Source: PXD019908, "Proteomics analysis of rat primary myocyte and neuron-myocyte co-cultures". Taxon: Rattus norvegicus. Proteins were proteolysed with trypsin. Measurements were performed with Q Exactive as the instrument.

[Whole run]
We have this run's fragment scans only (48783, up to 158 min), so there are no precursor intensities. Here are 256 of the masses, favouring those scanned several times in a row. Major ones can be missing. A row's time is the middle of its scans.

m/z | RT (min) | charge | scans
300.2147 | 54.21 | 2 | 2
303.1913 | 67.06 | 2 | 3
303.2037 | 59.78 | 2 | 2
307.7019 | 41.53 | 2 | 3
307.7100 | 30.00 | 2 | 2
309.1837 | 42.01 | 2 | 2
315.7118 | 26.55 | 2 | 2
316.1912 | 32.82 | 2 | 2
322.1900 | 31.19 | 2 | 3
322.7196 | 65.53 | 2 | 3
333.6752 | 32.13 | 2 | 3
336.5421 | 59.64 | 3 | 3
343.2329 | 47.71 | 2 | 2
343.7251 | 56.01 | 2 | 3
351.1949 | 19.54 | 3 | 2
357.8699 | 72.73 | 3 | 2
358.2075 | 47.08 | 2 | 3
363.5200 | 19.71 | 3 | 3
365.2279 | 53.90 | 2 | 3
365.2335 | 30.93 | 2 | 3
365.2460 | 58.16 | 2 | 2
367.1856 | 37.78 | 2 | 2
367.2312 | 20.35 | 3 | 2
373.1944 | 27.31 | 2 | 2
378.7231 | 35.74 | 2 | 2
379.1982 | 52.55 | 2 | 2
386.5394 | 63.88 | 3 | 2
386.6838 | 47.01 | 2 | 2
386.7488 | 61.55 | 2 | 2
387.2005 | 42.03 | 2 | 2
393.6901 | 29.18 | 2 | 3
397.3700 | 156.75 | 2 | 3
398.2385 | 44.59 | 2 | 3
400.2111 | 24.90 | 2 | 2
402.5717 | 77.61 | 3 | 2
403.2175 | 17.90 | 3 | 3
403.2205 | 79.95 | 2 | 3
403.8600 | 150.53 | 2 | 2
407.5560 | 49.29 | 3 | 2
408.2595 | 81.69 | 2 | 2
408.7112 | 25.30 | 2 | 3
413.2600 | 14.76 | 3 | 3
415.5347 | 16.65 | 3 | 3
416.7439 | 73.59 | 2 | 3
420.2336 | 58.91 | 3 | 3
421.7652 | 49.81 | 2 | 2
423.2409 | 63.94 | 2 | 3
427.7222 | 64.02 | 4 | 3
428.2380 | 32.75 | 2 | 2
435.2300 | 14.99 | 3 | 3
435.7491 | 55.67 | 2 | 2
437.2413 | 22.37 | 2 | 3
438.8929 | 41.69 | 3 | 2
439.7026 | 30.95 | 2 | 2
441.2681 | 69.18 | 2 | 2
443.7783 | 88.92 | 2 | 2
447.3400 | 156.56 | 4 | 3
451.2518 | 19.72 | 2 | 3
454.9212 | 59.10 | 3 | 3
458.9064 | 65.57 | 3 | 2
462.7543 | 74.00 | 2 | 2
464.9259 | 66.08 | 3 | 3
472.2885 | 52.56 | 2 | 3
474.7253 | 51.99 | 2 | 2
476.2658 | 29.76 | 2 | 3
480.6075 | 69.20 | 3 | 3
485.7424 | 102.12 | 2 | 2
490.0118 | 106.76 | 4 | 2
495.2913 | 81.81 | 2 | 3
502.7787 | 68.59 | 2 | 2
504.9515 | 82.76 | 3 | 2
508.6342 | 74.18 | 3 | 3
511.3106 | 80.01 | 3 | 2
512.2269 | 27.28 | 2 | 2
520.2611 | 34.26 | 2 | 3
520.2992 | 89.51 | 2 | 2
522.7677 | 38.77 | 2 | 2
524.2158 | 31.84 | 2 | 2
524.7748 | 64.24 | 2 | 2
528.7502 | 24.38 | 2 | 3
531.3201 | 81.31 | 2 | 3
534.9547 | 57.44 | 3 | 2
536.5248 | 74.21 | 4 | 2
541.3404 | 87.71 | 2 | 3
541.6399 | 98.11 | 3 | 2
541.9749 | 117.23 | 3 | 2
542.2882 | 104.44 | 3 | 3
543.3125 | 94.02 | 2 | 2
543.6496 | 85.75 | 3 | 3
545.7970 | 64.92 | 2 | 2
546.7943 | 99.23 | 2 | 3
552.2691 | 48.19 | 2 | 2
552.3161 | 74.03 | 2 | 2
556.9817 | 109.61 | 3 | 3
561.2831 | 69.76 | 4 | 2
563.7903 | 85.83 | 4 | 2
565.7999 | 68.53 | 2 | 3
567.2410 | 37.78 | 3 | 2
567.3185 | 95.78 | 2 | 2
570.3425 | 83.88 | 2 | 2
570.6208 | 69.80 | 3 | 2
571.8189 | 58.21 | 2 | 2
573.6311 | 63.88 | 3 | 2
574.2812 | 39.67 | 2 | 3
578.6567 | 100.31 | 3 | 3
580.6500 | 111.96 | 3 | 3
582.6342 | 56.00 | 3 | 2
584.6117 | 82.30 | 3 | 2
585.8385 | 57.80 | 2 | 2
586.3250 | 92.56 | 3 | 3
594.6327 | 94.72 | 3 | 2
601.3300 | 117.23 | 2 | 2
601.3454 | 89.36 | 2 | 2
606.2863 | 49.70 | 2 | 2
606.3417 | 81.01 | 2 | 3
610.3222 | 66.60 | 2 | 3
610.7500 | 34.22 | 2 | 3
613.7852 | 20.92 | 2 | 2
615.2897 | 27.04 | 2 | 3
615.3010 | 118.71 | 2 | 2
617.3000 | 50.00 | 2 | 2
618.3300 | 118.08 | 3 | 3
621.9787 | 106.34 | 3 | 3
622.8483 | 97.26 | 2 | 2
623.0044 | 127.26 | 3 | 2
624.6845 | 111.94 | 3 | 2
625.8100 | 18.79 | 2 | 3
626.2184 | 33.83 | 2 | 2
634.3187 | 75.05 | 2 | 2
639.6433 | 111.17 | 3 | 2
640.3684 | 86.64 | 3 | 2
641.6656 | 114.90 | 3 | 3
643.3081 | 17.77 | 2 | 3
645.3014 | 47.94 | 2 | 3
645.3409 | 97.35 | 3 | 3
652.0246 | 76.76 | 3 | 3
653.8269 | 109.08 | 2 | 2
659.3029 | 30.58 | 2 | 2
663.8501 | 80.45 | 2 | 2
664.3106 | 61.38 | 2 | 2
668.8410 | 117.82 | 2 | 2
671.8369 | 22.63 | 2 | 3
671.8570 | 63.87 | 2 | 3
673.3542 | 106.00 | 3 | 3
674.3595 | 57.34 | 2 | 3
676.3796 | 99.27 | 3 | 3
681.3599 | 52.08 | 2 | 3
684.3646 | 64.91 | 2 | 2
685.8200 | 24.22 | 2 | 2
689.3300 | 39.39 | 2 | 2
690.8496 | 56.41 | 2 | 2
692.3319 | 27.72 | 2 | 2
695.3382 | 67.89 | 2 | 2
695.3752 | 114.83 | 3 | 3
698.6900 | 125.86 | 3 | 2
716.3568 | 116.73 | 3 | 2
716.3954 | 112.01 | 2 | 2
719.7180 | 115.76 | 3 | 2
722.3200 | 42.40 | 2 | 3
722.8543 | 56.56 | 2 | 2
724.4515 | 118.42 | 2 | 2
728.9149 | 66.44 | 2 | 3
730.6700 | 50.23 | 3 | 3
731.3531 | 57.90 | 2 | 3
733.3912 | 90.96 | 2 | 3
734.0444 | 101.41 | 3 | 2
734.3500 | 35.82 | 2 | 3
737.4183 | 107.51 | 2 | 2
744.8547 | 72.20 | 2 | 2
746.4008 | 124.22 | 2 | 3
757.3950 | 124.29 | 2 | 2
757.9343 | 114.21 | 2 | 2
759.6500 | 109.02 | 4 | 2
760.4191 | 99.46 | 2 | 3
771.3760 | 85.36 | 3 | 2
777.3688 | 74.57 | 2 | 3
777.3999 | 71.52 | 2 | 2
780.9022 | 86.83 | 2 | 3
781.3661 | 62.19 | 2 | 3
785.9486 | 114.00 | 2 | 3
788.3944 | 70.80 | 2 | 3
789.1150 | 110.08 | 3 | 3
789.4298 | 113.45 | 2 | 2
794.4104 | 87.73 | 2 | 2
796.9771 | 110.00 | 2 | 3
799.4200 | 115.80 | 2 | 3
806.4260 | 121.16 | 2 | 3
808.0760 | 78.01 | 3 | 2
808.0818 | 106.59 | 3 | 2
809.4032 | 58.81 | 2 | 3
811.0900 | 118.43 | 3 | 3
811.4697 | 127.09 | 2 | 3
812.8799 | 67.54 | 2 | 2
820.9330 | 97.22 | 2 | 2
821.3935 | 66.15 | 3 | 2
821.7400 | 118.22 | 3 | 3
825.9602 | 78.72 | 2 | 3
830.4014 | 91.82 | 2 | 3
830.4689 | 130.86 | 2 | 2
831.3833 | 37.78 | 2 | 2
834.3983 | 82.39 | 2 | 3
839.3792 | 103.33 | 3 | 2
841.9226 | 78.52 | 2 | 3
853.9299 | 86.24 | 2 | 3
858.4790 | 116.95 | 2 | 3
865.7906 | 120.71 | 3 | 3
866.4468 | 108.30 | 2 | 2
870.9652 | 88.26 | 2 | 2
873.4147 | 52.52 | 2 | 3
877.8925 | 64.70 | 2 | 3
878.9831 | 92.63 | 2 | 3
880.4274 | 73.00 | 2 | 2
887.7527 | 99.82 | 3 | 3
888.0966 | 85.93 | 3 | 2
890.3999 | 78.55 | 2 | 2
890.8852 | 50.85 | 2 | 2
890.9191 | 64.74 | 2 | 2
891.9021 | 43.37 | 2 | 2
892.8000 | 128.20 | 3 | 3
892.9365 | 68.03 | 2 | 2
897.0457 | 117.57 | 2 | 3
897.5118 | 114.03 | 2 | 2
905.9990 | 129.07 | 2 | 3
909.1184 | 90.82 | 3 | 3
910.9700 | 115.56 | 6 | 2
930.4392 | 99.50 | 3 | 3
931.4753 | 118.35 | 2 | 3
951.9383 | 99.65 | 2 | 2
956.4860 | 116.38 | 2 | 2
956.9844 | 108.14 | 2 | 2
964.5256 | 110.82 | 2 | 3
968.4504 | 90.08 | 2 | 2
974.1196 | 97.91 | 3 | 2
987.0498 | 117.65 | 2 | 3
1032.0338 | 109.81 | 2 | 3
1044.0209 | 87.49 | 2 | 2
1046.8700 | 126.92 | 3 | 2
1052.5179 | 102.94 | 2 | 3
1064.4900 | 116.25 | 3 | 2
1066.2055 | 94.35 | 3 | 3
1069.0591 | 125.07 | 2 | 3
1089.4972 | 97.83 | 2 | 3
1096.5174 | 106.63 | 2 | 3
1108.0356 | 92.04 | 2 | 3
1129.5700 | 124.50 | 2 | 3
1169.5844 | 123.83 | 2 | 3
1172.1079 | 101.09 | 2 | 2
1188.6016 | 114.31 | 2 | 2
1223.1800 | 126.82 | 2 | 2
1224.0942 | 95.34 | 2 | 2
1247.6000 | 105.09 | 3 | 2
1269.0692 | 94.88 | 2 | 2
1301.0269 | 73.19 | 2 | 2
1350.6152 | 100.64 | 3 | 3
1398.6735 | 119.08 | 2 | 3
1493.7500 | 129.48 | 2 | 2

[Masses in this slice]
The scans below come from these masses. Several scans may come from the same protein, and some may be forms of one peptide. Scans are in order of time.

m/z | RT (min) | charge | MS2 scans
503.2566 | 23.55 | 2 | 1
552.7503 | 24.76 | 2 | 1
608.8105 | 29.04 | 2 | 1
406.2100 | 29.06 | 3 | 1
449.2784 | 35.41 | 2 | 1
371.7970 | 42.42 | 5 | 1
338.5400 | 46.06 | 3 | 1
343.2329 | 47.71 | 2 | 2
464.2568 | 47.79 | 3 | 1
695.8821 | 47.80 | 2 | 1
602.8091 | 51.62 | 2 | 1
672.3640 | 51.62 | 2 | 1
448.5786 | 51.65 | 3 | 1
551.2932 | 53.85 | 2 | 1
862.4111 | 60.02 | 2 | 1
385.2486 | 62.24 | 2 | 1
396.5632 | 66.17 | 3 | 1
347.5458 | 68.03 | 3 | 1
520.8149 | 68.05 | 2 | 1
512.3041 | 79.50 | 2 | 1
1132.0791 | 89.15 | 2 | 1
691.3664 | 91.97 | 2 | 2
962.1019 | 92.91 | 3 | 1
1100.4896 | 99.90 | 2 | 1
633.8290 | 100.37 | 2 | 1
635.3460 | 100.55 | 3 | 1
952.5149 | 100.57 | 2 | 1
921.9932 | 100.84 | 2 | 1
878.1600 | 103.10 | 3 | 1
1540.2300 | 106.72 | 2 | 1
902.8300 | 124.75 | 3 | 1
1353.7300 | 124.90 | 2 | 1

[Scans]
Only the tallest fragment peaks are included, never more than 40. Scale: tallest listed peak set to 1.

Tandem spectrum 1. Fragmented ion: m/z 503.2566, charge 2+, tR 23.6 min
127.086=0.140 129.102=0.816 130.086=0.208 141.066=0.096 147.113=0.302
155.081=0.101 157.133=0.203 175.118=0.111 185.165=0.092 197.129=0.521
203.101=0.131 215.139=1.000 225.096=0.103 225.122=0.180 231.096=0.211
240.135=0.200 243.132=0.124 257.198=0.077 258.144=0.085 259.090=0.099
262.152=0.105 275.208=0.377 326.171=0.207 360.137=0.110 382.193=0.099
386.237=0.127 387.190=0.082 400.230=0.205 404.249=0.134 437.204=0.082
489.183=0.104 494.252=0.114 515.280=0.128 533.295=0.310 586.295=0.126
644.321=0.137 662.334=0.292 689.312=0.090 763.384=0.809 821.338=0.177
Putative peptide: ELTEEEKK, probability 99%
Source protein: Titin (Ttn, A0A8I5ZUN3)
Marked peaks: 215.139 [a_2] | 129.102 [y_1-H2O] | 763.384 [y_6] | 275.208 [y_2] | 533.295 [y_4] | 147.113 [y_1] | 662.334 [y_5] | 231.096 [int. TE] | 130.086 [y_1-NH3] | 326.171 [b_3-H2O] | 225.122 [b_2-H2O] | 644.321 [y_5-H2O] | 404.249 [y_3] | 203.101 [int. TE-CO] | 515.280 [y_4-H2O] | 386.237 [y_3-H2O] | 243.132 [b_2] | 494.252 [prec-H2O(2+)] | 360.137 [int. TEE] | 489.183 [int. TEEE] | 382.193 [y_6(2+)] | 259.090 [int. EE] | 258.144 [y_4-H2O(2+)] | 387.190 [int. EEK] | 257.198 [y_2-H2O]

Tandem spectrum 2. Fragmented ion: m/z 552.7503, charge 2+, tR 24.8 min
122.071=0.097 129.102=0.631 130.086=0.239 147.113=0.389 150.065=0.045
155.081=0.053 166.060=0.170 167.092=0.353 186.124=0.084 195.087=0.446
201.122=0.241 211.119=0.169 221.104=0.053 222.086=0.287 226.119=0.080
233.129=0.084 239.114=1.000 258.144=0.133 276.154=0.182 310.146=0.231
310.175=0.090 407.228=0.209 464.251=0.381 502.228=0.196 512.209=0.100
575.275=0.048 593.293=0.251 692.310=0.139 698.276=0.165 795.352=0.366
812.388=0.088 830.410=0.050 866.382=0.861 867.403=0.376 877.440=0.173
Putative peptide: THASDEGPYK, probability 99%
Source protein: Titin (Ttn, A0A8I5ZUN3)
Marked peaks: 239.114 [b_2] | 866.382 [y_8] | 129.102 [y_1-H2O] | 147.113 [y_1] | 464.251 [y_4] | 795.352 [y_7] | 593.293 [y_5] | 130.086 [y_1-NH3] | 310.146 [b_3] | 407.228 [y_3] | 502.228 [y_9(2+)] | 211.119 [a_2] | 698.276 [b_7] | 512.209 [b_5] | 310.175 [y_2] | 221.104 [b_2-H2O] | 155.081 [int. GP] | 575.275 [y_5-H2O]

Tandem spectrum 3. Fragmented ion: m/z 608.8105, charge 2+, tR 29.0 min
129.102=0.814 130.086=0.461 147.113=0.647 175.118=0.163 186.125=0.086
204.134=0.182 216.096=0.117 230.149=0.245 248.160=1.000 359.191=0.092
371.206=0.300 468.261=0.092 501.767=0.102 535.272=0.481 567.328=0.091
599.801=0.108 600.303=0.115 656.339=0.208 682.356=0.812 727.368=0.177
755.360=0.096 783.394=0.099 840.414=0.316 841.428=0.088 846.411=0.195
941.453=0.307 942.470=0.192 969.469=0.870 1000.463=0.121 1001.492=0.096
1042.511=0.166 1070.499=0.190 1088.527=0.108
Putative peptide: VDRPVDTGETK, probability 99%
Source protein: Titin (Ttn, A0A8I5ZUN3)
Marked peaks: 248.160 [y_2] | 969.469 [b_9] | 129.102 [y_1-H2O] | 682.356 [b_6] | 147.113 [y_1] | 535.272 [y_5] | 130.086 [y_1-NH3] | 840.414 [b_8] | 371.206 [b_3] | 230.149 [y_2-H2O] | 846.411 [y_8] | 1070.499 [b_10] | 1042.511 [a_10] | 600.303 [prec-NH3(2+)] | 599.801 [prec-H2O(2+)] | 501.767 [y_9(2+)] | 783.394 [b_7] | 359.191 [y_3-H2O] | 468.261 [b_4] | 567.328 [b_5]

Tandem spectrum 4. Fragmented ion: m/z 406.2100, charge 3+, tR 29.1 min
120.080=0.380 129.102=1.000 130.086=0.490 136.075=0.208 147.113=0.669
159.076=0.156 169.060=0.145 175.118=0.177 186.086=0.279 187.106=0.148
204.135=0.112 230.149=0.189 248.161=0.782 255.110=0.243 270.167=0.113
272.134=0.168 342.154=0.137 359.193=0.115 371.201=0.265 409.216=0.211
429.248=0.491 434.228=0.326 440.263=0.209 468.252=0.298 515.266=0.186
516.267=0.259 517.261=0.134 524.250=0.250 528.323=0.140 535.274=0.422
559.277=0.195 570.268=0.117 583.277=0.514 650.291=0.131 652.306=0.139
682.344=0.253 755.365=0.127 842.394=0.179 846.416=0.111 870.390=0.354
Same neutral mass as scan 3, in a different charge state and at about the same time. Recurring here: scan 3's b_3, b_4, b_6, y_1, y_2, y_5 and y_8.
Putative peptide: VDRPVDTGETK, probability 99%
Source protein: Titin (Ttn, A0A8I5ZUN3)
Marked peaks: 129.102 [y_1-H2O] | 248.161 [y_2] | 147.113 [y_1] | 130.086 [y_1-NH3] | 535.274 [y_5] | 434.228 [y_4] | 468.252 [b_4] | 371.201 [b_3] | 682.344 [b_6] | 440.263 [a_4] | 559.277 [y_10(2+)] | 230.149 [y_2-H2O] | 272.134 [int. DR] | 159.076 [int. TG] | 187.106 [a_2] | 517.261 [y_5-H2O] | 650.291 [y_6] | 359.193 [y_3-H2O] | 846.416 [y_8]

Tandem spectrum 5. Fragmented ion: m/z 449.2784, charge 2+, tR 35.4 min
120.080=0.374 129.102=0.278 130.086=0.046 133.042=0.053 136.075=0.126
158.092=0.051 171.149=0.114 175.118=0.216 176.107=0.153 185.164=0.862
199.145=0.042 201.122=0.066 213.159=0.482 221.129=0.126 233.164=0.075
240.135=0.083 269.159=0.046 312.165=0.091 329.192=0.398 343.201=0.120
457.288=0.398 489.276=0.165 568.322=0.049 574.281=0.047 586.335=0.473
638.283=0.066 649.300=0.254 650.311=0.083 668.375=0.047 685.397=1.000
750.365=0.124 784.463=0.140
Putative peptide: IVVEKPGR, probability 99%
Source protein: Titin (Ttn, A0A8I5ZUN3)
Marked peaks: 685.397 [y_6] | 185.164 [a_2] | 213.159 [b_2] | 586.335 [y_5] | 457.288 [y_4] | 329.192 [y_3] | 175.118 [y_1] | 784.463 [y_7] | 343.201 [y_6(2+)] | 171.149 [int. VV-CO] | 312.165 [y_3-NH3] | 158.092 [y_1-NH3] | 568.322 [y_5-H2O] | 668.375 [y_6-NH3] | 199.145 [int. VV]

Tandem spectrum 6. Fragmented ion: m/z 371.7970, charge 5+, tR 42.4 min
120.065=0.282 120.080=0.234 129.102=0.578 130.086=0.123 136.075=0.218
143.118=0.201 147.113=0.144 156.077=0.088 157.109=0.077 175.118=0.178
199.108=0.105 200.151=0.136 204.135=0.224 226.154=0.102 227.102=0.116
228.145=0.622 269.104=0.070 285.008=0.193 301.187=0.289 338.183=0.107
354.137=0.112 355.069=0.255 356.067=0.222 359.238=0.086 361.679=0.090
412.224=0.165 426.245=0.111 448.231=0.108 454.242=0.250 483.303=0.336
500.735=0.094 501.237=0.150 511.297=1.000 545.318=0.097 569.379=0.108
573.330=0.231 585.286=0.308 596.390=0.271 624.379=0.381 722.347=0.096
Putative peptide: RAPEPKPEFHVHEPGK, probability 90%
Source protein: Titin (Ttn, A0A8I5ZUN3)
Marked peaks: 228.145 [b_2] | 129.102 [y_1-H2O] | 301.187 [y_3] | 454.242 [b_4] | 120.080 [imm F] | 204.135 [y_2] | 147.113 [y_1] | 200.151 [a_2] | 130.086 [y_1-NH3] | 426.245 [a_4]

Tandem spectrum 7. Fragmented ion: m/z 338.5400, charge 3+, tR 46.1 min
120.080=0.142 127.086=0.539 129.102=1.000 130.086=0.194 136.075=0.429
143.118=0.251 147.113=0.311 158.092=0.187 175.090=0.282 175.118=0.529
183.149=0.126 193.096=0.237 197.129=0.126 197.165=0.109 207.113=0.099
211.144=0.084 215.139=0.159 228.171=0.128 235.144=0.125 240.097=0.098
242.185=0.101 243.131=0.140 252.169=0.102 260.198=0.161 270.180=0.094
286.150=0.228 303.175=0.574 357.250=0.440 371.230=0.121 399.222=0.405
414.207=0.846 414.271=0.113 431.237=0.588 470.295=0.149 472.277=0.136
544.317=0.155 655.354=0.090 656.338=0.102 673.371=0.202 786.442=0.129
Putative peptide: VKLEIQQR, probability 99%
Source protein: Titin (Ttn, A0A8I5ZUN3)
Marked peaks: 414.207 [y_3-NH3] | 431.237 [y_3] | 303.175 [y_2] | 175.118 [y_1] | 286.150 [y_2-NH3] | 673.371 [y_5] | 158.092 [y_1-NH3] | 544.317 [y_4] | 470.295 [b_4] | 786.442 [y_6] | 228.171 [b_2] | 656.338 [y_5-NH3] | 655.354 [y_5-H2O] | 211.144 [b_2-NH3]

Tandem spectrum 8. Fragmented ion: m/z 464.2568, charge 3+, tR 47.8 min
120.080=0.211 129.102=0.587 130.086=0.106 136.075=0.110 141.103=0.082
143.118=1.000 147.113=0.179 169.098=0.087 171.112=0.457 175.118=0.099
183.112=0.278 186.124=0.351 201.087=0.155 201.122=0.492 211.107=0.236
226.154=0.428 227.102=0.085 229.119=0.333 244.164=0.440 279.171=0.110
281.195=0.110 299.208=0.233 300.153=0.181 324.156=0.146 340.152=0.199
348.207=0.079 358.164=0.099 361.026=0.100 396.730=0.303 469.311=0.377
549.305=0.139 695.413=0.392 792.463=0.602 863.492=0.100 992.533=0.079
Putative peptide: AVEVEAPPEPKPK, probability 99%
Source protein: Titin (Ttn, A0A8I5ZUN3)
Marked peaks: 143.118 [a_2] | 792.463 [y_7] | 129.102 [y_1-H2O] | 201.122 [int. VE-CO] | 171.112 [b_2] | 244.164 [y_2] | 226.154 [y_2-H2O] | 695.413 [y_6] | 469.311 [y_4] | 229.119 [int. VE] | 396.730 [y_7(2+)] | 211.107 [int. VE-H2O] | 300.153 [b_3] | 147.113 [y_1] | 201.087 [int. EA] | 324.156 [int. PPE] | 549.305 [int. PPEPK] | 130.086 [y_1-NH3] | 863.492 [y_8] | 169.098 [int. AP] | 227.102 [int. PE] | 141.103 [int. AP-CO] | 348.207 [y_6(2+)] | 992.533 [y_9]

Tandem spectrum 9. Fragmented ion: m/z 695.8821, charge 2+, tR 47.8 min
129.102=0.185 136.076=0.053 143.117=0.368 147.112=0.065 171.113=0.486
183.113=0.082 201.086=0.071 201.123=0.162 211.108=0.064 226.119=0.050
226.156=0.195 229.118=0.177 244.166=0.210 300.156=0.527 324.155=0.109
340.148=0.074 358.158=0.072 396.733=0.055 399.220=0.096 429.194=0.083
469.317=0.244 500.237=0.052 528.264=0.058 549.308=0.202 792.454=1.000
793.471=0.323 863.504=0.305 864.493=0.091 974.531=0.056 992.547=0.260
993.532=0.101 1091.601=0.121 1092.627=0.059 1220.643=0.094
The same neutral mass as scan 8, in a different charge state and at about the same time. The peaks in common include that scan's b_3, y_1, y_2, y_4, y_7, y_7(2+), y_8 and y_9.
Putative peptide: AVEVEAPPEPKPK, probability 99%
Source protein: Titin (Ttn, A0A8I5ZUN3)
Marked peaks: 792.454 [y_7] | 300.156 [b_3] | 171.113 [b_2] | 143.117 [a_2] | 863.504 [y_8] | 992.547 [y_9] | 469.317 [y_4] | 244.166 [y_2] | 226.156 [y_2-H2O] | 129.102 [y_1-H2O] | 229.118 [int. VE] | 201.123 [int. VE-CO] | 1091.601 [y_10] | 324.155 [int. PPE] | 399.220 [b_4] | 1220.643 [y_11] | 429.194 [int. EVEA] | 340.148 [int. EVE-H2O] | 358.158 [int. EVE] | 201.086 [int. EA] | 147.112 [y_1] | 211.108 [int. VE-H2O] | 528.264 [b_5] | 974.531 [y_9-H2O] | 396.733 [y_7(2+)]

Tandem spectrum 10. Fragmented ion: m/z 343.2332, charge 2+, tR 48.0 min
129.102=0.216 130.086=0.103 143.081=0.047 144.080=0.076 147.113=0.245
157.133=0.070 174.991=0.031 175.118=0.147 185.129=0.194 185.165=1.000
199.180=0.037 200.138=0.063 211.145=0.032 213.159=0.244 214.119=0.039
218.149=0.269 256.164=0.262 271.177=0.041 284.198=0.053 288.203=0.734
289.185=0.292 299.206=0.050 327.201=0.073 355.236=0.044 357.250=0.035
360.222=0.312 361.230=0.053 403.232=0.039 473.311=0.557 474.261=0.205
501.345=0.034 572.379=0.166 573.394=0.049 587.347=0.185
Putative peptide: LVIAAAK, probability 95%
Source protein: Titin (Ttn, A0A8I5ZUN3)
Marked peaks: 185.165 [a_2] | 473.311 [y_5] | 360.222 [y_4] | 289.185 [y_3] | 218.149 [y_2] | 256.164 [int. IAA] | 147.113 [y_1] | 213.159 [b_2] | 129.102 [y_1-H2O] | 185.129 [int. IA] | 572.379 [y_6] | 130.086 [y_1-NH3] | 327.201 [int. IAAA] | 157.133 [int. IA-CO] | 200.138 [y_2-H2O] | 284.198 [int. VIA] | 143.081 [int. AA] | 271.177 [y_3-H2O] | 214.119 [int. AAA]

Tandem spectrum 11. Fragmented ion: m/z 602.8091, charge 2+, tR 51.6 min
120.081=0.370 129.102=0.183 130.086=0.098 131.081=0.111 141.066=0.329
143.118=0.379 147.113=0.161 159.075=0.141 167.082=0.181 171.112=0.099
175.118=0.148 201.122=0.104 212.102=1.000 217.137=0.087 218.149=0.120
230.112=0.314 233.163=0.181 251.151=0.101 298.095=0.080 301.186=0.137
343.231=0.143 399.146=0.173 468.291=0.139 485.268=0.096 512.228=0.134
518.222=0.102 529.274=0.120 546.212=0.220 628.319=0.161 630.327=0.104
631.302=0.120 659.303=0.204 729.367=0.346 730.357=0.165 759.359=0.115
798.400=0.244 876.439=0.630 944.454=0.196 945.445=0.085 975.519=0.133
Putative peptide: GTAVFTC[Carbamidomethyl]HIAK, probability 99%
Source protein: Titin (Ttn, A0A8I5ZUN3)
Marked peaks: 212.102 [b_3-H2O] | 876.439 [y_7] | 143.118 [int. AV-CO] | 120.081 [imm F] | 729.367 [y_6] | 141.066 [b_2-H2O] | 230.112 [b_3] | 546.212 [int. FTC[Carbamidomethyl]H] | 129.102 [y_1-H2O] | 628.319 [y_5] | 147.113 [y_1] | 159.075 [b_2] | 468.291 [y_4] | 512.228 [int. TC[Carbamidomethyl]HI] | 975.519 [y_8] | 218.149 [y_2] | 131.081 [a_2] | 201.122 [y_2-NH3] | 251.151 [int. HI] | 171.112 [int. AV] | 130.086 [y_1-NH3] | 298.095 [int. C[Carbamidomethyl]H]

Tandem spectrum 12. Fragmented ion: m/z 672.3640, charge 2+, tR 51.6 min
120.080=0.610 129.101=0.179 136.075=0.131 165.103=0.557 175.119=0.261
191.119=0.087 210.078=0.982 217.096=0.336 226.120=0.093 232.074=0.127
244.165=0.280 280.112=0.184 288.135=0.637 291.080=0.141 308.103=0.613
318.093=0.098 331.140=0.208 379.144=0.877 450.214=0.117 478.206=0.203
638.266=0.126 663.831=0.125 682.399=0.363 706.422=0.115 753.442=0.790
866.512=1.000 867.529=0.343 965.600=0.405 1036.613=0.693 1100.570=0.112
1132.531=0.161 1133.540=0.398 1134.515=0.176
Putative peptide: FC[Carbamidomethyl]AVIAGRPQPK, probability 99%
Source protein: Titin (Ttn, A0A8I5ZUN3)
Marked peaks: 866.512 [y_8] | 379.144 [b_3] | 753.442 [y_7] | 1036.613 [y_10] | 308.103 [b_2] | 120.080 [imm F] | 965.600 [y_9] | 682.399 [y_6] | 244.165 [y_2] | 331.140 [int. C[Carbamidomethyl]AV] | 478.206 [b_4] | 280.112 [a_2] | 129.101 [y_1-H2O] | 232.074 [int. C[Carbamidomethyl]A] | 450.214 [a_4] | 1100.570 [b_10] | 226.120 [int. PQ]

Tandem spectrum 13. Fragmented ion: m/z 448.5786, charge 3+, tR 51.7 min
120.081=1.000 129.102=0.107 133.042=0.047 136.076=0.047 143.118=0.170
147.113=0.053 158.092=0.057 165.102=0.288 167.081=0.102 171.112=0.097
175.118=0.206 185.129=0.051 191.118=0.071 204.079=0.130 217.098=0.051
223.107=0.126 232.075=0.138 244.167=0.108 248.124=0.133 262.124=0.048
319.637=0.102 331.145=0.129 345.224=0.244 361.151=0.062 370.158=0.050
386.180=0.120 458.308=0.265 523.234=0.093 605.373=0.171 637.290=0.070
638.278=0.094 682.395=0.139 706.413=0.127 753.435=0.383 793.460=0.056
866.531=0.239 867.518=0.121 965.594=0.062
Same neutral mass as scan 12, at another charge and at about the same time. Shared peaks include that scan's y_2, y_6, y_7, y_8 and y_9.
Putative peptide: FC[Carbamidomethyl]AVIAGRPQPK, probability 99%
Source protein: Titin (Ttn, A0A8I5ZUN3)
Marked peaks: 120.081 [imm F] | 753.435 [y_7] | 866.531 [y_8] | 682.395 [y_6] | 331.145 [int. C[Carbamidomethyl]AV] | 244.167 [y_2] | 129.102 [y_1-H2O] | 965.594 [y_9] | 147.113 [y_1] | 133.042 [imm C(cam)]

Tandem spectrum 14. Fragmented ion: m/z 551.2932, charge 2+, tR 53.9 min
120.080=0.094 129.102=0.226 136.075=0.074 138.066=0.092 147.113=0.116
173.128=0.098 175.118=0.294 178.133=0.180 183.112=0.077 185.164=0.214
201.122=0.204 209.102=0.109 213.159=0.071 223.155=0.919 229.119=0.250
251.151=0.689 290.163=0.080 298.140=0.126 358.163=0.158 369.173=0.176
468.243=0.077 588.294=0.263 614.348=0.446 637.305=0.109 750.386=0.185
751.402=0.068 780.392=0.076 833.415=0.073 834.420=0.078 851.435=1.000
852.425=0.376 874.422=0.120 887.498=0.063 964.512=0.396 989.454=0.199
Putative peptide: HLTLSNNFR, probability 99%
Source protein: Titin (Ttn, A0A8I5ZUN3)
Marked peaks: 851.435 [y_7] | 223.155 [a_2] | 251.151 [b_2] | 964.512 [y_8] | 175.118 [y_1] | 201.122 [int. LS] | 750.386 [y_6] | 637.305 [y_5] | 173.128 [int. LS-CO] | 120.080 [imm F] | 834.420 [y_7-NH3] | 183.112 [int. LS-H2O] | 780.392 [b_7] | 833.415 [y_7-H2O]

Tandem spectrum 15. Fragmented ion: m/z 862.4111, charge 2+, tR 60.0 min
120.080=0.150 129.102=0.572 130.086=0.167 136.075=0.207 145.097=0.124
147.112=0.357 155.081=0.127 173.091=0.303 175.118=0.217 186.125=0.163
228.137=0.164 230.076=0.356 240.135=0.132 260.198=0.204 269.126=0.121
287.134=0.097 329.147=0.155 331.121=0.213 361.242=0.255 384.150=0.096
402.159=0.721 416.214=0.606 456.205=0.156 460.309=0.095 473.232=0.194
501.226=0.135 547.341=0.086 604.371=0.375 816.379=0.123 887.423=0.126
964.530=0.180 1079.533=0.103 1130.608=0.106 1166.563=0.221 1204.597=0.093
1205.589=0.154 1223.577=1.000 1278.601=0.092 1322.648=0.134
Putative peptide: ATNDVGSDTC[Carbamidomethyl]VGSVTLK, probability 99%
Source protein: Titin (Ttn, A0A8I5ZUN3)
Marked peaks: 1223.577 [y_12] | 402.159 [b_4] | 129.102 [y_1-H2O] | 604.371 [y_6] | 147.112 [y_1] | 230.076 [int. ND] | 173.091 [b_2] | 361.242 [y_3] | 1166.563 [y_11] | 331.121 [int. TND] | 260.198 [y_2] | 473.232 [a_5] | 130.086 [y_1-NH3] | 1205.589 [y_12-H2O] | 501.226 [b_5] | 1322.648 [y_13] | 155.081 [b_2-H2O] | 145.097 [a_2] | 269.126 [b_3-H2O] | 1079.533 [y_10] | 287.134 [b_3] | 384.150 [b_4-H2O] | 460.309 [y_4] | 547.341 [y_5]

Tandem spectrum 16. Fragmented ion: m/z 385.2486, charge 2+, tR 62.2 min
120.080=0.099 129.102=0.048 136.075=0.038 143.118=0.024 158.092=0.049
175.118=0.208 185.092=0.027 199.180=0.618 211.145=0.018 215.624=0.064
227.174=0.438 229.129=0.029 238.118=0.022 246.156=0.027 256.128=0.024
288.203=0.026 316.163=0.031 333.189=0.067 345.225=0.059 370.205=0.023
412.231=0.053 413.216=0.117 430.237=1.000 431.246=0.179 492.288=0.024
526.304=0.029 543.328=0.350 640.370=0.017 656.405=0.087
Putative peptide: LLIPSAR, probability 99%
Source protein: Titin (Ttn, A0A8I5ZUN3)
Marked peaks: 430.237 [y_4] | 199.180 [a_2] | 227.174 [b_2] | 543.328 [y_5] | 175.118 [y_1] | 413.216 [y_4-NH3] | 656.405 [y_6] | 333.189 [y_3] | 215.624 [y_4(2+)] | 412.231 [y_4-H2O] | 158.092 [y_1-NH3] | 316.163 [y_3-NH3] | 526.304 [y_5-NH3] | 229.129 [y_2-NH3] | 185.092 [int. PS] | 246.156 [y_2] | 256.128 [int. PSA] | 238.118 [int. PSA-H2O] | 211.145 [int. IP]

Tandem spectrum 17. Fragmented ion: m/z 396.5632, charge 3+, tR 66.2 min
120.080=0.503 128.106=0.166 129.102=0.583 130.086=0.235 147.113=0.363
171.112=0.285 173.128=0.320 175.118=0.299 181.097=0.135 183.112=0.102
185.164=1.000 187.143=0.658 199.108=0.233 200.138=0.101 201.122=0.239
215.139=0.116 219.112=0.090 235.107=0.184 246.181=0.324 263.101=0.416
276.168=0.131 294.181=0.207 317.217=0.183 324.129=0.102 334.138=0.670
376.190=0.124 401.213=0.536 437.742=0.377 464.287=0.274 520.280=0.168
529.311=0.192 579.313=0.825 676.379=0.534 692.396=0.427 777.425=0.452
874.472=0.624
Putative peptide: VTIPTFKPER, probability 99%
Source protein: Titin (Ttn, A0A8I5ZUN3)
Marked peaks: 874.472 [y_7] | 401.213 [y_3] | 676.379 [y_5] | 120.080 [imm F] | 777.425 [y_6] | 437.742 [y_7(2+)] | 173.128 [a_2] | 175.118 [y_1] | 201.122 [b_2] | 529.311 [y_4] | 183.112 [b_2-H2O]
Probably co-isolated: VIDFAVK (2+, m/z 396.24): 147.113 [y_1] | 246.181 [y_2] | 317.217 [y_3] | 464.287 [y_4] | 579.313 [y_5] | 692.396 [y_6]

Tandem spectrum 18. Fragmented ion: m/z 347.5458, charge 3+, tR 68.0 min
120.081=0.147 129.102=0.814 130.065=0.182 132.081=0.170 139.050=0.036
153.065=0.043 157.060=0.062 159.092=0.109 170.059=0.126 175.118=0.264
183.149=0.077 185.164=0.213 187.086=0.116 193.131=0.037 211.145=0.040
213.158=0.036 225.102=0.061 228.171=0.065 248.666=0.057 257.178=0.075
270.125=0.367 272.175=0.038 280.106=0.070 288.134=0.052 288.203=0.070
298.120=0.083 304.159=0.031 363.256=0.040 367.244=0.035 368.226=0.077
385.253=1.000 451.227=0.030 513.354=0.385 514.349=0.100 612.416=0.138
Putative peptide: EWLVKPIR, probability 99%
Source protein: Titin (Ttn, A0A8I5ZUN3)
Marked peaks: 385.253 [y_3] | 513.354 [y_4] | 175.118 [y_1] | 185.164 [int. LV-CO] | 612.416 [y_5] | 159.092 [imm W] | 298.120 [b_2-H2O] | 183.149 [int. PI-CO] | 368.226 [y_3-NH3] | 257.178 [y_4(2+)] | 288.203 [y_2] | 228.171 [int. VK] | 248.666 [y_4-NH3(2+)] | 288.134 [a_2] | 363.256 [y_6(2+)] | 211.145 [int. PI] | 193.131 [y_3(2+)] | 213.158 [int. LV] | 367.244 [y_3-H2O]

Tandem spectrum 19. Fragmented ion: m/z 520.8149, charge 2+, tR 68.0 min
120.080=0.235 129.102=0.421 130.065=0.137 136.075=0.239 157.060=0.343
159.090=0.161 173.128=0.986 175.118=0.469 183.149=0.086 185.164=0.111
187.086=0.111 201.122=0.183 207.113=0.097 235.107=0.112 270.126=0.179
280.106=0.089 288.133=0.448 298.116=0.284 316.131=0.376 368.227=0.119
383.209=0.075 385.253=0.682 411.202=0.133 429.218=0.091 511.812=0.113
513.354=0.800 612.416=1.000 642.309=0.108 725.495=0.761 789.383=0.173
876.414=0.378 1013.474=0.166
The same neutral mass as scan 18, at another charge and at about the same time. The peaks in common include scan 18's y_1, y_3, y_4 and y_5.
Putative peptide: EWLVKPIR, probability 99%
Source protein: Titin (Ttn, A0A8I5ZUN3)
Marked peaks: 612.416 [y_5] | 513.354 [y_4] | 725.495 [y_6] | 385.253 [y_3] | 175.118 [y_1] | 288.133 [a_2] | 316.131 [b_2] | 298.116 [b_2-H2O] | 159.090 [imm W] | 411.202 [b_3-H2O] | 368.227 [y_3-NH3] | 511.812 [prec-H2O(2+)] | 429.218 [b_3]

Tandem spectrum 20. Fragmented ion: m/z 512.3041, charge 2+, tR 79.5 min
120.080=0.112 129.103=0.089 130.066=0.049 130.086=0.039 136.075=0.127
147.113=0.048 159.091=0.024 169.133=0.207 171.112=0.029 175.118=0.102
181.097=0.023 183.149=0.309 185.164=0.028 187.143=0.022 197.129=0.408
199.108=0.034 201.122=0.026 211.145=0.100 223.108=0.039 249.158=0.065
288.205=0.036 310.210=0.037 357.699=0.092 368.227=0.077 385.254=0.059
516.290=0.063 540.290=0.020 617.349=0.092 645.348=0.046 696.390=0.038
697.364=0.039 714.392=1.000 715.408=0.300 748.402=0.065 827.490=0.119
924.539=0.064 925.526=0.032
Putative peptide: VPIPTMPIR, probability 99%
Source protein: Titin (Ttn, A0A8I5ZUN3)
Marked peaks: 714.392 [y_6] | 197.129 [b_2] | 183.149 [int. PI-CO] | 169.133 [a_2] | 827.490 [y_7] | 175.118 [y_1] | 211.145 [int. PI] | 357.699 [y_6(2+)] | 617.349 [y_5] | 368.227 [y_3-NH3] | 924.539 [y_8] | 516.290 [y_4] | 385.254 [y_3] | 697.364 [y_6-NH3] | 696.390 [y_6-H2O] | 310.210 [b_3] | 288.205 [y_2] | 199.108 [int. PT] | 171.112 [int. PT-CO] | 181.097 [int. PT-H2O]

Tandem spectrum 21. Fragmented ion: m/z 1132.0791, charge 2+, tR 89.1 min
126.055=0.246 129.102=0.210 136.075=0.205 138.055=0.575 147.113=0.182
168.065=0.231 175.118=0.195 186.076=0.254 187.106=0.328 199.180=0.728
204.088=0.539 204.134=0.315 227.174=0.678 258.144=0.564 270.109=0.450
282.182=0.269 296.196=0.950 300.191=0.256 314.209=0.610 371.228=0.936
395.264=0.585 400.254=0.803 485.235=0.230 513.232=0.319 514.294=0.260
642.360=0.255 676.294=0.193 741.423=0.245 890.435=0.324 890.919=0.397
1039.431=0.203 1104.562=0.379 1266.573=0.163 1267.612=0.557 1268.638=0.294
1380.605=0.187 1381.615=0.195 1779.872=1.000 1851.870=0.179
Putative peptide: IISVAPGDSGVYSFEVQNPVGK, probability 99%
Source protein: Titin (Ttn, A0A8I5ZUN3)
Marked peaks: 1779.872 [y_17] | 296.196 [b_3-H2O] | 371.228 [int. ISVA] | 400.254 [y_4] | 199.180 [a_2] | 227.174 [b_2] | 314.209 [b_3] | 395.264 [b_4-H2O] | 258.144 [int. SVA] | 1267.612 [y_11] | 270.109 [int. PGD] | 1104.562 [y_10] | 187.106 [y_2-NH3] | 890.435 [y_17(2+)] | 513.232 [int. PGDSGV] | 204.134 [y_2] | 282.182 [int. ISV-H2O] | 514.294 [y_5] | 300.191 [int. ISV] | 642.360 [y_6] | 741.423 [y_7] | 129.102 [y_1-H2O] | 136.075 [imm Y] | 147.113 [y_1]

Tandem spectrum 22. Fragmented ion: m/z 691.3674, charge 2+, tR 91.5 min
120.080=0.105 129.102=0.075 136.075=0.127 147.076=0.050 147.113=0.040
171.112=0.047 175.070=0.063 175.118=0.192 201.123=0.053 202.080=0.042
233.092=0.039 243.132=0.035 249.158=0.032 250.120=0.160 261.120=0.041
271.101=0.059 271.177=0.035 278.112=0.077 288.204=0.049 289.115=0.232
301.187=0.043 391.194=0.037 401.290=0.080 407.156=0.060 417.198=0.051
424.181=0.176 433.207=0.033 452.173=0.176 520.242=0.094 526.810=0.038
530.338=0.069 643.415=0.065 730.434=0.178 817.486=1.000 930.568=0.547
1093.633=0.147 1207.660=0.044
Putative peptide: SSNYISSLEILR, probability 99%
Source protein: Titin (Ttn, A0A8I5ZUN3)
Marked peaks: 817.486 [y_7] | 930.568 [y_8] | 289.115 [b_3] | 175.118 [y_1] | 730.434 [y_6] | 452.173 [b_4] | 424.181 [a_4] | 1093.633 [y_9] | 136.075 [imm Y] | 401.290 [y_3] | 530.338 [y_4] | 643.415 [y_5] | 175.070 [b_2] | 271.101 [b_3-H2O] | 201.123 [int. IS] | 417.198 [int. SSLE] | 147.076 [a_2] | 288.204 [y_2] | 1207.660 [y_10] | 261.120 [a_3] | 271.177 [y_2-NH3]

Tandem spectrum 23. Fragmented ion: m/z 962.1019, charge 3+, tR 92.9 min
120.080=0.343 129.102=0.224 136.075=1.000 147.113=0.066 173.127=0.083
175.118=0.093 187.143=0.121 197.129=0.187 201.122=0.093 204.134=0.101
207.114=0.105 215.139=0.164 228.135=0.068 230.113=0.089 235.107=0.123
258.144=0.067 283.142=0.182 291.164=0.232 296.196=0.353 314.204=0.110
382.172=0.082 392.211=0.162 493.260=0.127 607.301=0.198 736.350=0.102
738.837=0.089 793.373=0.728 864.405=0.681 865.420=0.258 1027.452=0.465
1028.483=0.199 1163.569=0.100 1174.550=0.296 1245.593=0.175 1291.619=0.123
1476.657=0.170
Putative peptide: LTVLNMMKDDEGEYAFYAGENTTSGK, probability 99%
Source protein: Titin (Ttn, A0A8I5ZUN3)
Marked peaks: 136.075 [imm Y] | 793.373 [y_8] | 864.405 [y_9] | 1027.452 [y_10] | 296.196 [b_3-H2O] | 120.080 [imm F] | 1174.550 [y_11] | 291.164 [y_3] | 129.102 [y_1-H2O] | 607.301 [y_6] | 197.129 [b_2-H2O] | 1245.593 [y_12] | 1476.657 [b_13] | 215.139 [b_2] | 392.211 [y_4] | 493.260 [y_5] | 235.107 [int. YA] | 187.143 [a_2] | 314.204 [b_3] | 207.114 [int. YA-CO] | 736.350 [y_7] | 204.134 [y_2] | 201.122 [int. TV] | 738.837 [b_13(2+)] | 173.127 [int. TV-CO] | 382.172 [int. YAF] | 228.135 [int. LN] | 147.113 [y_1]

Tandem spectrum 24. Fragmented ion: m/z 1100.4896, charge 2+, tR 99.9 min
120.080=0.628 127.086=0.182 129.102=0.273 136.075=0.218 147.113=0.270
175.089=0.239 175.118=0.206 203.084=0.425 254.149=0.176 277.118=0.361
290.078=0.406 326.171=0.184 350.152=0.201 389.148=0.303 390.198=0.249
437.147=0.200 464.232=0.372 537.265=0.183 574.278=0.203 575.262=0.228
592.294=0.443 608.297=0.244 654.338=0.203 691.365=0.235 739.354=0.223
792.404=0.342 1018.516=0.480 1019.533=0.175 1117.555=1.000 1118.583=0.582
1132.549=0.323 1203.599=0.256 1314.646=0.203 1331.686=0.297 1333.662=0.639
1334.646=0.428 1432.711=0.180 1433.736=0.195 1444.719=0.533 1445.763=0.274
Putative peptide: AMFEC[Carbamidomethyl]EVSEPDITVQWMK, probability 99%
Source protein: Titin (Ttn, A0A8I5ZUN3)
Marked peaks: 1117.555 [y_9] | 1333.662 [y_11] | 120.080 [imm F] | 592.294 [y_4] | 203.084 [b_2] | 290.078 [int. EC[Carbamidomethyl]] | 464.232 [y_3] | 277.118 [int. FE] | 792.404 [y_6] | 389.148 [int. C[Carbamidomethyl]EV] | 129.102 [y_1-H2O] | 147.113 [y_1] | 175.089 [a_2] | 691.365 [y_5] | 575.262 [y_4-NH3] | 574.278 [y_4-H2O] | 350.152 [b_3] | 437.147 [int. FEC[Carbamidomethyl]] | 326.171 [int. PDI] | 1432.711 [y_12]

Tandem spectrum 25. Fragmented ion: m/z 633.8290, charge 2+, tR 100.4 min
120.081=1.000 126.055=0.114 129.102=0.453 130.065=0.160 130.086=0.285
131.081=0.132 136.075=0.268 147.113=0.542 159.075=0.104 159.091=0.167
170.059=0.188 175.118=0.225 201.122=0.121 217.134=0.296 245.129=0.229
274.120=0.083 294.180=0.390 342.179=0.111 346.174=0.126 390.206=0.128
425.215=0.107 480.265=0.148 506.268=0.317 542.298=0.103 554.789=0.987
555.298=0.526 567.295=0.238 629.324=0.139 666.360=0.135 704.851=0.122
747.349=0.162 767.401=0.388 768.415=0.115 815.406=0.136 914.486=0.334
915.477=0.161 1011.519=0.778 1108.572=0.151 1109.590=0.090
Putative peptide: GTPPFTVSWFK, probability 99%
Source protein: Titin (Ttn, A0A8I5ZUN3)
Marked peaks: 120.081 [imm F] | 554.789 [y_9(2+)] | 1011.519 [y_8] | 147.113 [y_1] | 129.102 [y_1-H2O] | 294.180 [y_2] | 767.401 [y_6] | 914.486 [y_7] | 506.268 [y_8(2+)] | 217.134 [int. PF-CO] | 130.086 [y_1-NH3] | 567.295 [y_4] | 245.129 [int. PF] | 159.091 [imm W] | 1108.572 [y_9] | 480.265 [y_3] | 629.324 [int. PPFTVS] | 666.360 [y_5] | 131.081 [a_2] | 346.174 [int. PFT] | 201.122 [int. TV] | 342.179 [int. PPF] | 159.075 [b_2] | 542.298 [int. PPFTV] | 274.120 [int. SW]

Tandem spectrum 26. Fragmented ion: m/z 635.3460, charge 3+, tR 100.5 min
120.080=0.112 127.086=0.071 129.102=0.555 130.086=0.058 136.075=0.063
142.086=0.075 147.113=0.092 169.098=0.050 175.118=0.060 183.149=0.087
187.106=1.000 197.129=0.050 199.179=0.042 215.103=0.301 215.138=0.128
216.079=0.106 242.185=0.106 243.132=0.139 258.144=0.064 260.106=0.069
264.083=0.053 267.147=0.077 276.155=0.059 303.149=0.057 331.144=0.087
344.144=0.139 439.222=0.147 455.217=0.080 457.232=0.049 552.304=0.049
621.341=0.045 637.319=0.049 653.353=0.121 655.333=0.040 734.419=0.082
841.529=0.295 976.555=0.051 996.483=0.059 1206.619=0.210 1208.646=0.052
Putative peptide: DVELLKPIEDVTIYEK, probability 99%
Source protein: Titin (Ttn, A0A8I5ZUN3)
Marked peaks: 187.106 [a_2] | 129.102 [y_1-H2O] | 215.103 [b_2] | 1206.619 [y_10] | 439.222 [y_3] | 344.144 [b_3] | 215.138 [int. TI] | 653.353 [y_5] | 242.185 [int. LK] | 147.113 [y_1] | 734.419 [y_6-H2O] | 455.217 [int. PIED] | 258.144 [y_2-H2O] | 136.075 [imm Y] | 996.483 [y_8] | 276.155 [y_2] | 130.086 [y_1-NH3] | 197.129 [int. TI-H2O] | 457.232 [b_4] | 552.304 [y_4] | 655.333 [int. PIEDVT]

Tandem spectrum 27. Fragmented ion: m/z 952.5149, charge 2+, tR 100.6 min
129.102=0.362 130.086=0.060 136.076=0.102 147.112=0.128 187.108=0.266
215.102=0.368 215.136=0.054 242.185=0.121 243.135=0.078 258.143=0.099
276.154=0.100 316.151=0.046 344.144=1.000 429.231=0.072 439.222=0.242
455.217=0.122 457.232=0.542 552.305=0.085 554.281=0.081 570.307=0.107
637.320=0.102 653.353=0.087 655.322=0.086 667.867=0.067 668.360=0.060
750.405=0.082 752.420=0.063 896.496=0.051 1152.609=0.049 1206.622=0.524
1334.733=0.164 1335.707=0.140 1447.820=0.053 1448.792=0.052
The same neutral mass as scan 26, in a different charge state and at about the same time. Recurring here: that scan's b_3, b_4, y_1, y_2, y_3, y_4, y_5 and y_10.
Putative peptide: DVELLKPIEDVTIYEK, probability 99%
Source protein: Titin (Ttn, A0A8I5ZUN3)
Marked peaks: 344.144 [b_3] | 457.232 [b_4] | 1206.622 [y_10] | 215.102 [b_2] | 129.102 [y_1-H2O] | 187.108 [a_2] | 439.222 [y_3] | 1334.733 [y_11] | 1335.707 [b_12-NH3] | 147.112 [y_1] | 455.217 [int. PIED] | 242.185 [int. LK] | 570.307 [b_5] | 136.076 [imm Y] | 276.154 [y_2] | 258.143 [y_2-H2O] | 653.353 [y_5] | 552.305 [y_4] | 554.281 [int. PIEDV] | 243.135 [int. EL] | 667.867 [y_11(2+)] | 752.420 [y_6] | 668.360 [b_12-NH3(2+)] | 130.086 [y_1-NH3] | 1447.820 [y_12] | 1448.792 [b_13-NH3] | 1152.609 [b_10] | 316.151 [a_3]

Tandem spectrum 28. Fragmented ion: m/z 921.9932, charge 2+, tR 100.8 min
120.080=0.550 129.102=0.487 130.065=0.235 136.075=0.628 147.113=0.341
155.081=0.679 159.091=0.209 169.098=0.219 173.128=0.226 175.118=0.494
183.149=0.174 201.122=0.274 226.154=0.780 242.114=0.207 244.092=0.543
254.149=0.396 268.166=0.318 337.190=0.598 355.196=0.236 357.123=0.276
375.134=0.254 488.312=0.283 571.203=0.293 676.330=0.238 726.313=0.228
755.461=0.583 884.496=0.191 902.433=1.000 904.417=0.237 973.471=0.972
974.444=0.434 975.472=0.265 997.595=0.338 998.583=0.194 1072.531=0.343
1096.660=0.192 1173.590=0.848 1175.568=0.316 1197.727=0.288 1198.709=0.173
Putative peptide: ENMASLTVLEPAVIVEK, probability 99%
Source protein: Titin (Ttn, A0A8I5ZUN3)
Marked peaks: 755.461 [y_7] | 244.092 [b_2] | 129.102 [y_1-H2O] | 147.113 [y_1] | 997.595 [y_9] | 268.166 [int. PAV] | 1197.727 [y_11] | 488.312 [y_4] | 357.123 [b_3-H2O] | 375.134 [b_3] | 1096.660 [y_10] | 884.496 [y_8]

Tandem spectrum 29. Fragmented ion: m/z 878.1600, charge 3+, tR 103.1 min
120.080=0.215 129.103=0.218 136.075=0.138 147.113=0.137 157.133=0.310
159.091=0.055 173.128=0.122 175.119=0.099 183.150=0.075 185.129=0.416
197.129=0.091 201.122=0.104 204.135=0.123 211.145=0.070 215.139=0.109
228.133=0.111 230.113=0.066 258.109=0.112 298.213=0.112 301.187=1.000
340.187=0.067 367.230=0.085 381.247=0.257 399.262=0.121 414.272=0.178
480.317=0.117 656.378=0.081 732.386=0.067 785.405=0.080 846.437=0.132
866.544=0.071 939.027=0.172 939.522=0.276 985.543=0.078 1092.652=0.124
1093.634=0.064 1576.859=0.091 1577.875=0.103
Putative peptide: ALLTVQEPPSFVKEPEPLEILPGK selected as M+1, probability 90%
Source protein: Titin (Ttn, A0A8I5ZUN3)
Marked peaks: 301.187 [y_3] | 185.129 [b_2] | 157.133 [a_2] | 939.522 [y_17(2+)+i] | 381.247 [b_4-H2O] | 129.103 [y_1-H2O] | 120.080 [imm F] | 414.272 [y_4] | 939.027 [y_17(2+)] | 147.113 [y_1] | 204.135 [y_2] | 173.128 [int. TV-CO] | 399.262 [b_4] | 480.317 [b_5-H2O] | 258.109 [int. QE] | 298.213 [b_3] | 215.139 [int. LT] | 201.122 [int. TV] | 197.129 [int. LT-H2O] | 656.378 [int. PPSFVK] | 183.150 [int. PL-CO] | 866.544 [y_8] | 211.145 [int. PL] | 340.187 [int. EPL] | 230.113 [int. QE-CO]

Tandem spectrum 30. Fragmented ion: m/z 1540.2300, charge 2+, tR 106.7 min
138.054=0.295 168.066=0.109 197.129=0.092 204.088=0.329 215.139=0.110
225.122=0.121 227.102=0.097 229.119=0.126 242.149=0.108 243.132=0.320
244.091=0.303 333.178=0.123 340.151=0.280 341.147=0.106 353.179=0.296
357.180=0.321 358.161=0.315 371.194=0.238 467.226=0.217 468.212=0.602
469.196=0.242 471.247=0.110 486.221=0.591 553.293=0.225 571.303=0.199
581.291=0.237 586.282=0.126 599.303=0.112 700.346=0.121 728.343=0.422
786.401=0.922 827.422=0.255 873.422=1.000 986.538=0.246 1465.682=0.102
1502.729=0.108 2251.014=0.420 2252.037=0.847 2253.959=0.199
Putative peptide: ELQDIEVPESYSGELEC[Carbamidomethyl]IISPENIEGK selected as M+2, probability 90%
Source protein: Titin (Ttn, A0A8I5ZUN3)
Marked peaks: 873.422 [y_8] | 786.401 [y_7] | 468.212 [b_4-H2O] | 486.221 [b_4] | 728.343 [b_6] | 2251.014 [y_20] | 357.180 [int. LQD] | 243.132 [b_2] | 358.161 [int. DIE] | 244.091 [int. QD] | 353.179 [b_3-H2O] | 340.151 [int. DIE-H2O] | 827.422 [b_7] | 469.196 [b_4-NH3] | 371.194 [b_3] | 581.291 [b_5-H2O] | 229.119 [int. DI] | 333.178 [y_3] | 225.122 [b_2-H2O] | 599.303 [b_5] | 215.139 [a_2] | 242.149 [int. LQ] | 341.147 [int. PEN] | 1465.682 [y_26-H2O(2+)] | 227.102 [int. PE] | 197.129 [int. VP]

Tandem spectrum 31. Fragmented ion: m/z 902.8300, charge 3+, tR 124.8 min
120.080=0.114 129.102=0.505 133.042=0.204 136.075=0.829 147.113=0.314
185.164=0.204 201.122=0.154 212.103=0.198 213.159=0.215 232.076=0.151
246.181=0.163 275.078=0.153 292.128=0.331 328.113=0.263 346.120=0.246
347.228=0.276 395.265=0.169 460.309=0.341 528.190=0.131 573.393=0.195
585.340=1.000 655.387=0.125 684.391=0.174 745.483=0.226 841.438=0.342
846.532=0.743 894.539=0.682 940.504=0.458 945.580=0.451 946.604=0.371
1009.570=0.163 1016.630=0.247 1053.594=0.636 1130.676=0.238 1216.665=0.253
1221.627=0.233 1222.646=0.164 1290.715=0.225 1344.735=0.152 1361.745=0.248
Putative peptide: VKLDQAGEVLYQAC[Carbamidomethyl]NAVTTAILTVK selected as M+1, probability 98%
Source protein: Titin (Ttn, A0A8I5ZUN3)
Marked peaks: 136.075 [imm Y] | 846.532 [y_8] | 1053.594 [b_10] | 129.102 [y_1-H2O] | 940.504 [b_9] | 945.580 [y_9] | 841.438 [b_8] | 460.309 [y_4] | 292.128 [int. YQ] | 147.113 [y_1] | 347.228 [y_3] | 1216.665 [b_11] | 1361.745 [y_13] | 1016.630 [y_10] | 346.120 [int. AC[Carbamidomethyl]N] | 1130.676 [y_11] | 1221.627 [b_23-H2O(2+)] | 745.483 [y_7] | 1290.715 [y_12] | 213.159 [int. VL] | 133.042 [imm C(cam)] | 185.164 [int. VL-CO] | 573.393 [y_5] | 246.181 [y_2] | 201.122 [int. VT] | 275.078 [int. C[Carbamidomethyl]N] | 1344.735 [b_12] | 232.076 [int. AC[Carbamidomethyl]] | 655.387 [b_6]

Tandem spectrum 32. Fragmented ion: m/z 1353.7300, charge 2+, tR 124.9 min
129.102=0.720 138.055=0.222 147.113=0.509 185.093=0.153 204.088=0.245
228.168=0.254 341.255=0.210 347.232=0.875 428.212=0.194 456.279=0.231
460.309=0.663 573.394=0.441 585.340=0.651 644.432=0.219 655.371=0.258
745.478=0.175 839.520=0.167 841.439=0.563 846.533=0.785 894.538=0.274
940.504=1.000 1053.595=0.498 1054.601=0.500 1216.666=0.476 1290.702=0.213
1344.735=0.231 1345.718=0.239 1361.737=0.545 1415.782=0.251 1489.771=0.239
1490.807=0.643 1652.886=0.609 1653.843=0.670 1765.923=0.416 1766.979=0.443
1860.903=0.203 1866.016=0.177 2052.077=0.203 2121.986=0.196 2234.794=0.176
Putative peptide: VKLDQAGEVLYQAC[Carbamidomethyl]NAVTTAILTVK selected as M+1, probability 65%; alternatively VKLDQAGEVLYQ[Deamidated]AC[Carbamidomethyl]NAVTTAILTVK, probability 30%
A deamidated peptide is hard to tell from a heavier isotope of the unmodified one.
Source protein: Titin (Ttn, A0A8I5ZUN3)
Marked peaks under the best match: 940.504 [b_9] | 347.232 [y_3] | 846.533 [y_8] | 129.102 [y_1-H2O] | 460.309 [y_4] | 1652.886 [y_15] | 841.439 [b_8] | 1361.737 [y_13] | 147.113 [y_1] | 1054.601 [b_10+i] | 1053.595 [b_10] | 1216.666 [b_11] | 573.394 [y_5] | 1765.923 [y_16] | 655.371 [b_6] | 228.168 [b_2] | 456.279 [b_4] | 1344.735 [b_12] | 644.432 [y_6] | 1290.702 [y_12] | 341.255 [b_3] | 428.212 [int. LDQA] | 745.478 [y_7]

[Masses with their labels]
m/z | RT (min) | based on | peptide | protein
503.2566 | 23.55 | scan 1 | ELTEEEKK | Ttn
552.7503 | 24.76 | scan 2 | THASDEGPYK | Ttn
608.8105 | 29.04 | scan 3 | VDRPVDTGETK | Ttn
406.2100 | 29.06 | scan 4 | VDRPVDTGETK | Ttn
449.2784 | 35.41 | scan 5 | IVVEKPGR | Ttn
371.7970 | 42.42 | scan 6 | RAPEPKPEFHVHEPGK | Ttn
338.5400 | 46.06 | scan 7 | VKLEIQQR | Ttn
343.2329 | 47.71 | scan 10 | LVIAAAK | Ttn
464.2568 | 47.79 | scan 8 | AVEVEAPPEPKPK | Ttn
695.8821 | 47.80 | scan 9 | AVEVEAPPEPKPK | Ttn
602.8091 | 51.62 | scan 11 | GTAVFTC[Carbamidomethyl]HIAK | Ttn
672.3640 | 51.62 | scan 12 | FC[Carbamidomethyl]AVIAGRPQPK | Ttn
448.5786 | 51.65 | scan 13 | FC[Carbamidomethyl]AVIAGRPQPK | Ttn
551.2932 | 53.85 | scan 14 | HLTLSNNFR | Ttn
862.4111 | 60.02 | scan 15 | ATNDVGSDTC[Carbamidomethyl]VGSVTLK | Ttn
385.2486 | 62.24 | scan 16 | LLIPSAR | Ttn
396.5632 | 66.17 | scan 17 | VTIPTFKPER | Ttn
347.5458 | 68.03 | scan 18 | EWLVKPIR | Ttn
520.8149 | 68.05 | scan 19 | EWLVKPIR | Ttn
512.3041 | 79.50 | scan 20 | VPIPTMPIR | Ttn
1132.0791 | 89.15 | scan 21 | IISVAPGDSGVYSFEVQNPVGK | Ttn
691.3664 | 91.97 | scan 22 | SSNYISSLEILR | Ttn
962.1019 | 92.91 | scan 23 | LTVLNMMKDDEGEYAFYAGENTTSGK | Ttn
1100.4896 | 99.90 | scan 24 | AMFEC[Carbamidomethyl]EVSEPDITVQWMK | Ttn
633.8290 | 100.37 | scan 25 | GTPPFTVSWFK | Ttn
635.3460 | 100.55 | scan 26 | DVELLKPIEDVTIYEK | Ttn
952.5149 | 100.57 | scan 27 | DVELLKPIEDVTIYEK | Ttn
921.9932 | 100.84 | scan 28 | ENMASLTVLEPAVIVEK | Ttn
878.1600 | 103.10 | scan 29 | ALLTVQEPPSFVKEPEPLEILPGK selected as M+1 | Ttn
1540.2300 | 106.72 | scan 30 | ELQDIEVPESYSGELEC[Carbamidomethyl]IISPENIEGK selected as M+2 | Ttn
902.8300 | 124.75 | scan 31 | VKLDQAGEVLYQAC[Carbamidomethyl]NAVTTAILTVK selected as M+1 | Ttn
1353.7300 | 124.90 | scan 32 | VKLDQAGEVLYQAC[Carbamidomethyl]NAVTTAILTVK selected as M+1 (uncertain) | Ttn

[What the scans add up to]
- Scans 1, 2, 3, 4, 5, 6, 7, 8, 9, 10, 11, 12, 13, 14, 15, 16, 17, 18, 19, 20, 21, 22, 23, 24, 25, 26, 27, 28, 29, 30, 31 and 32: 26 peptides of Titin (Ttn, A0A8I5ZUN3). These scans cover residues 1436-1443, 1452-1467, 1475-1485, 1555-1562, 1570-1579, 1783-1809, 2018-2027, 2100-2125, 2169-2177, 2187-2193, 2586-2603, 2625-2631, 2769-2780, 3017-3028, 5204-5220, 5396-5419, 6984-7000, 7156-7177, 7311-7321, 8453-8461, 11311-11323, 11575-11582, 11631-11638, 11646-11656, 11721-11736 and 11783-11807 of its 33800 residues.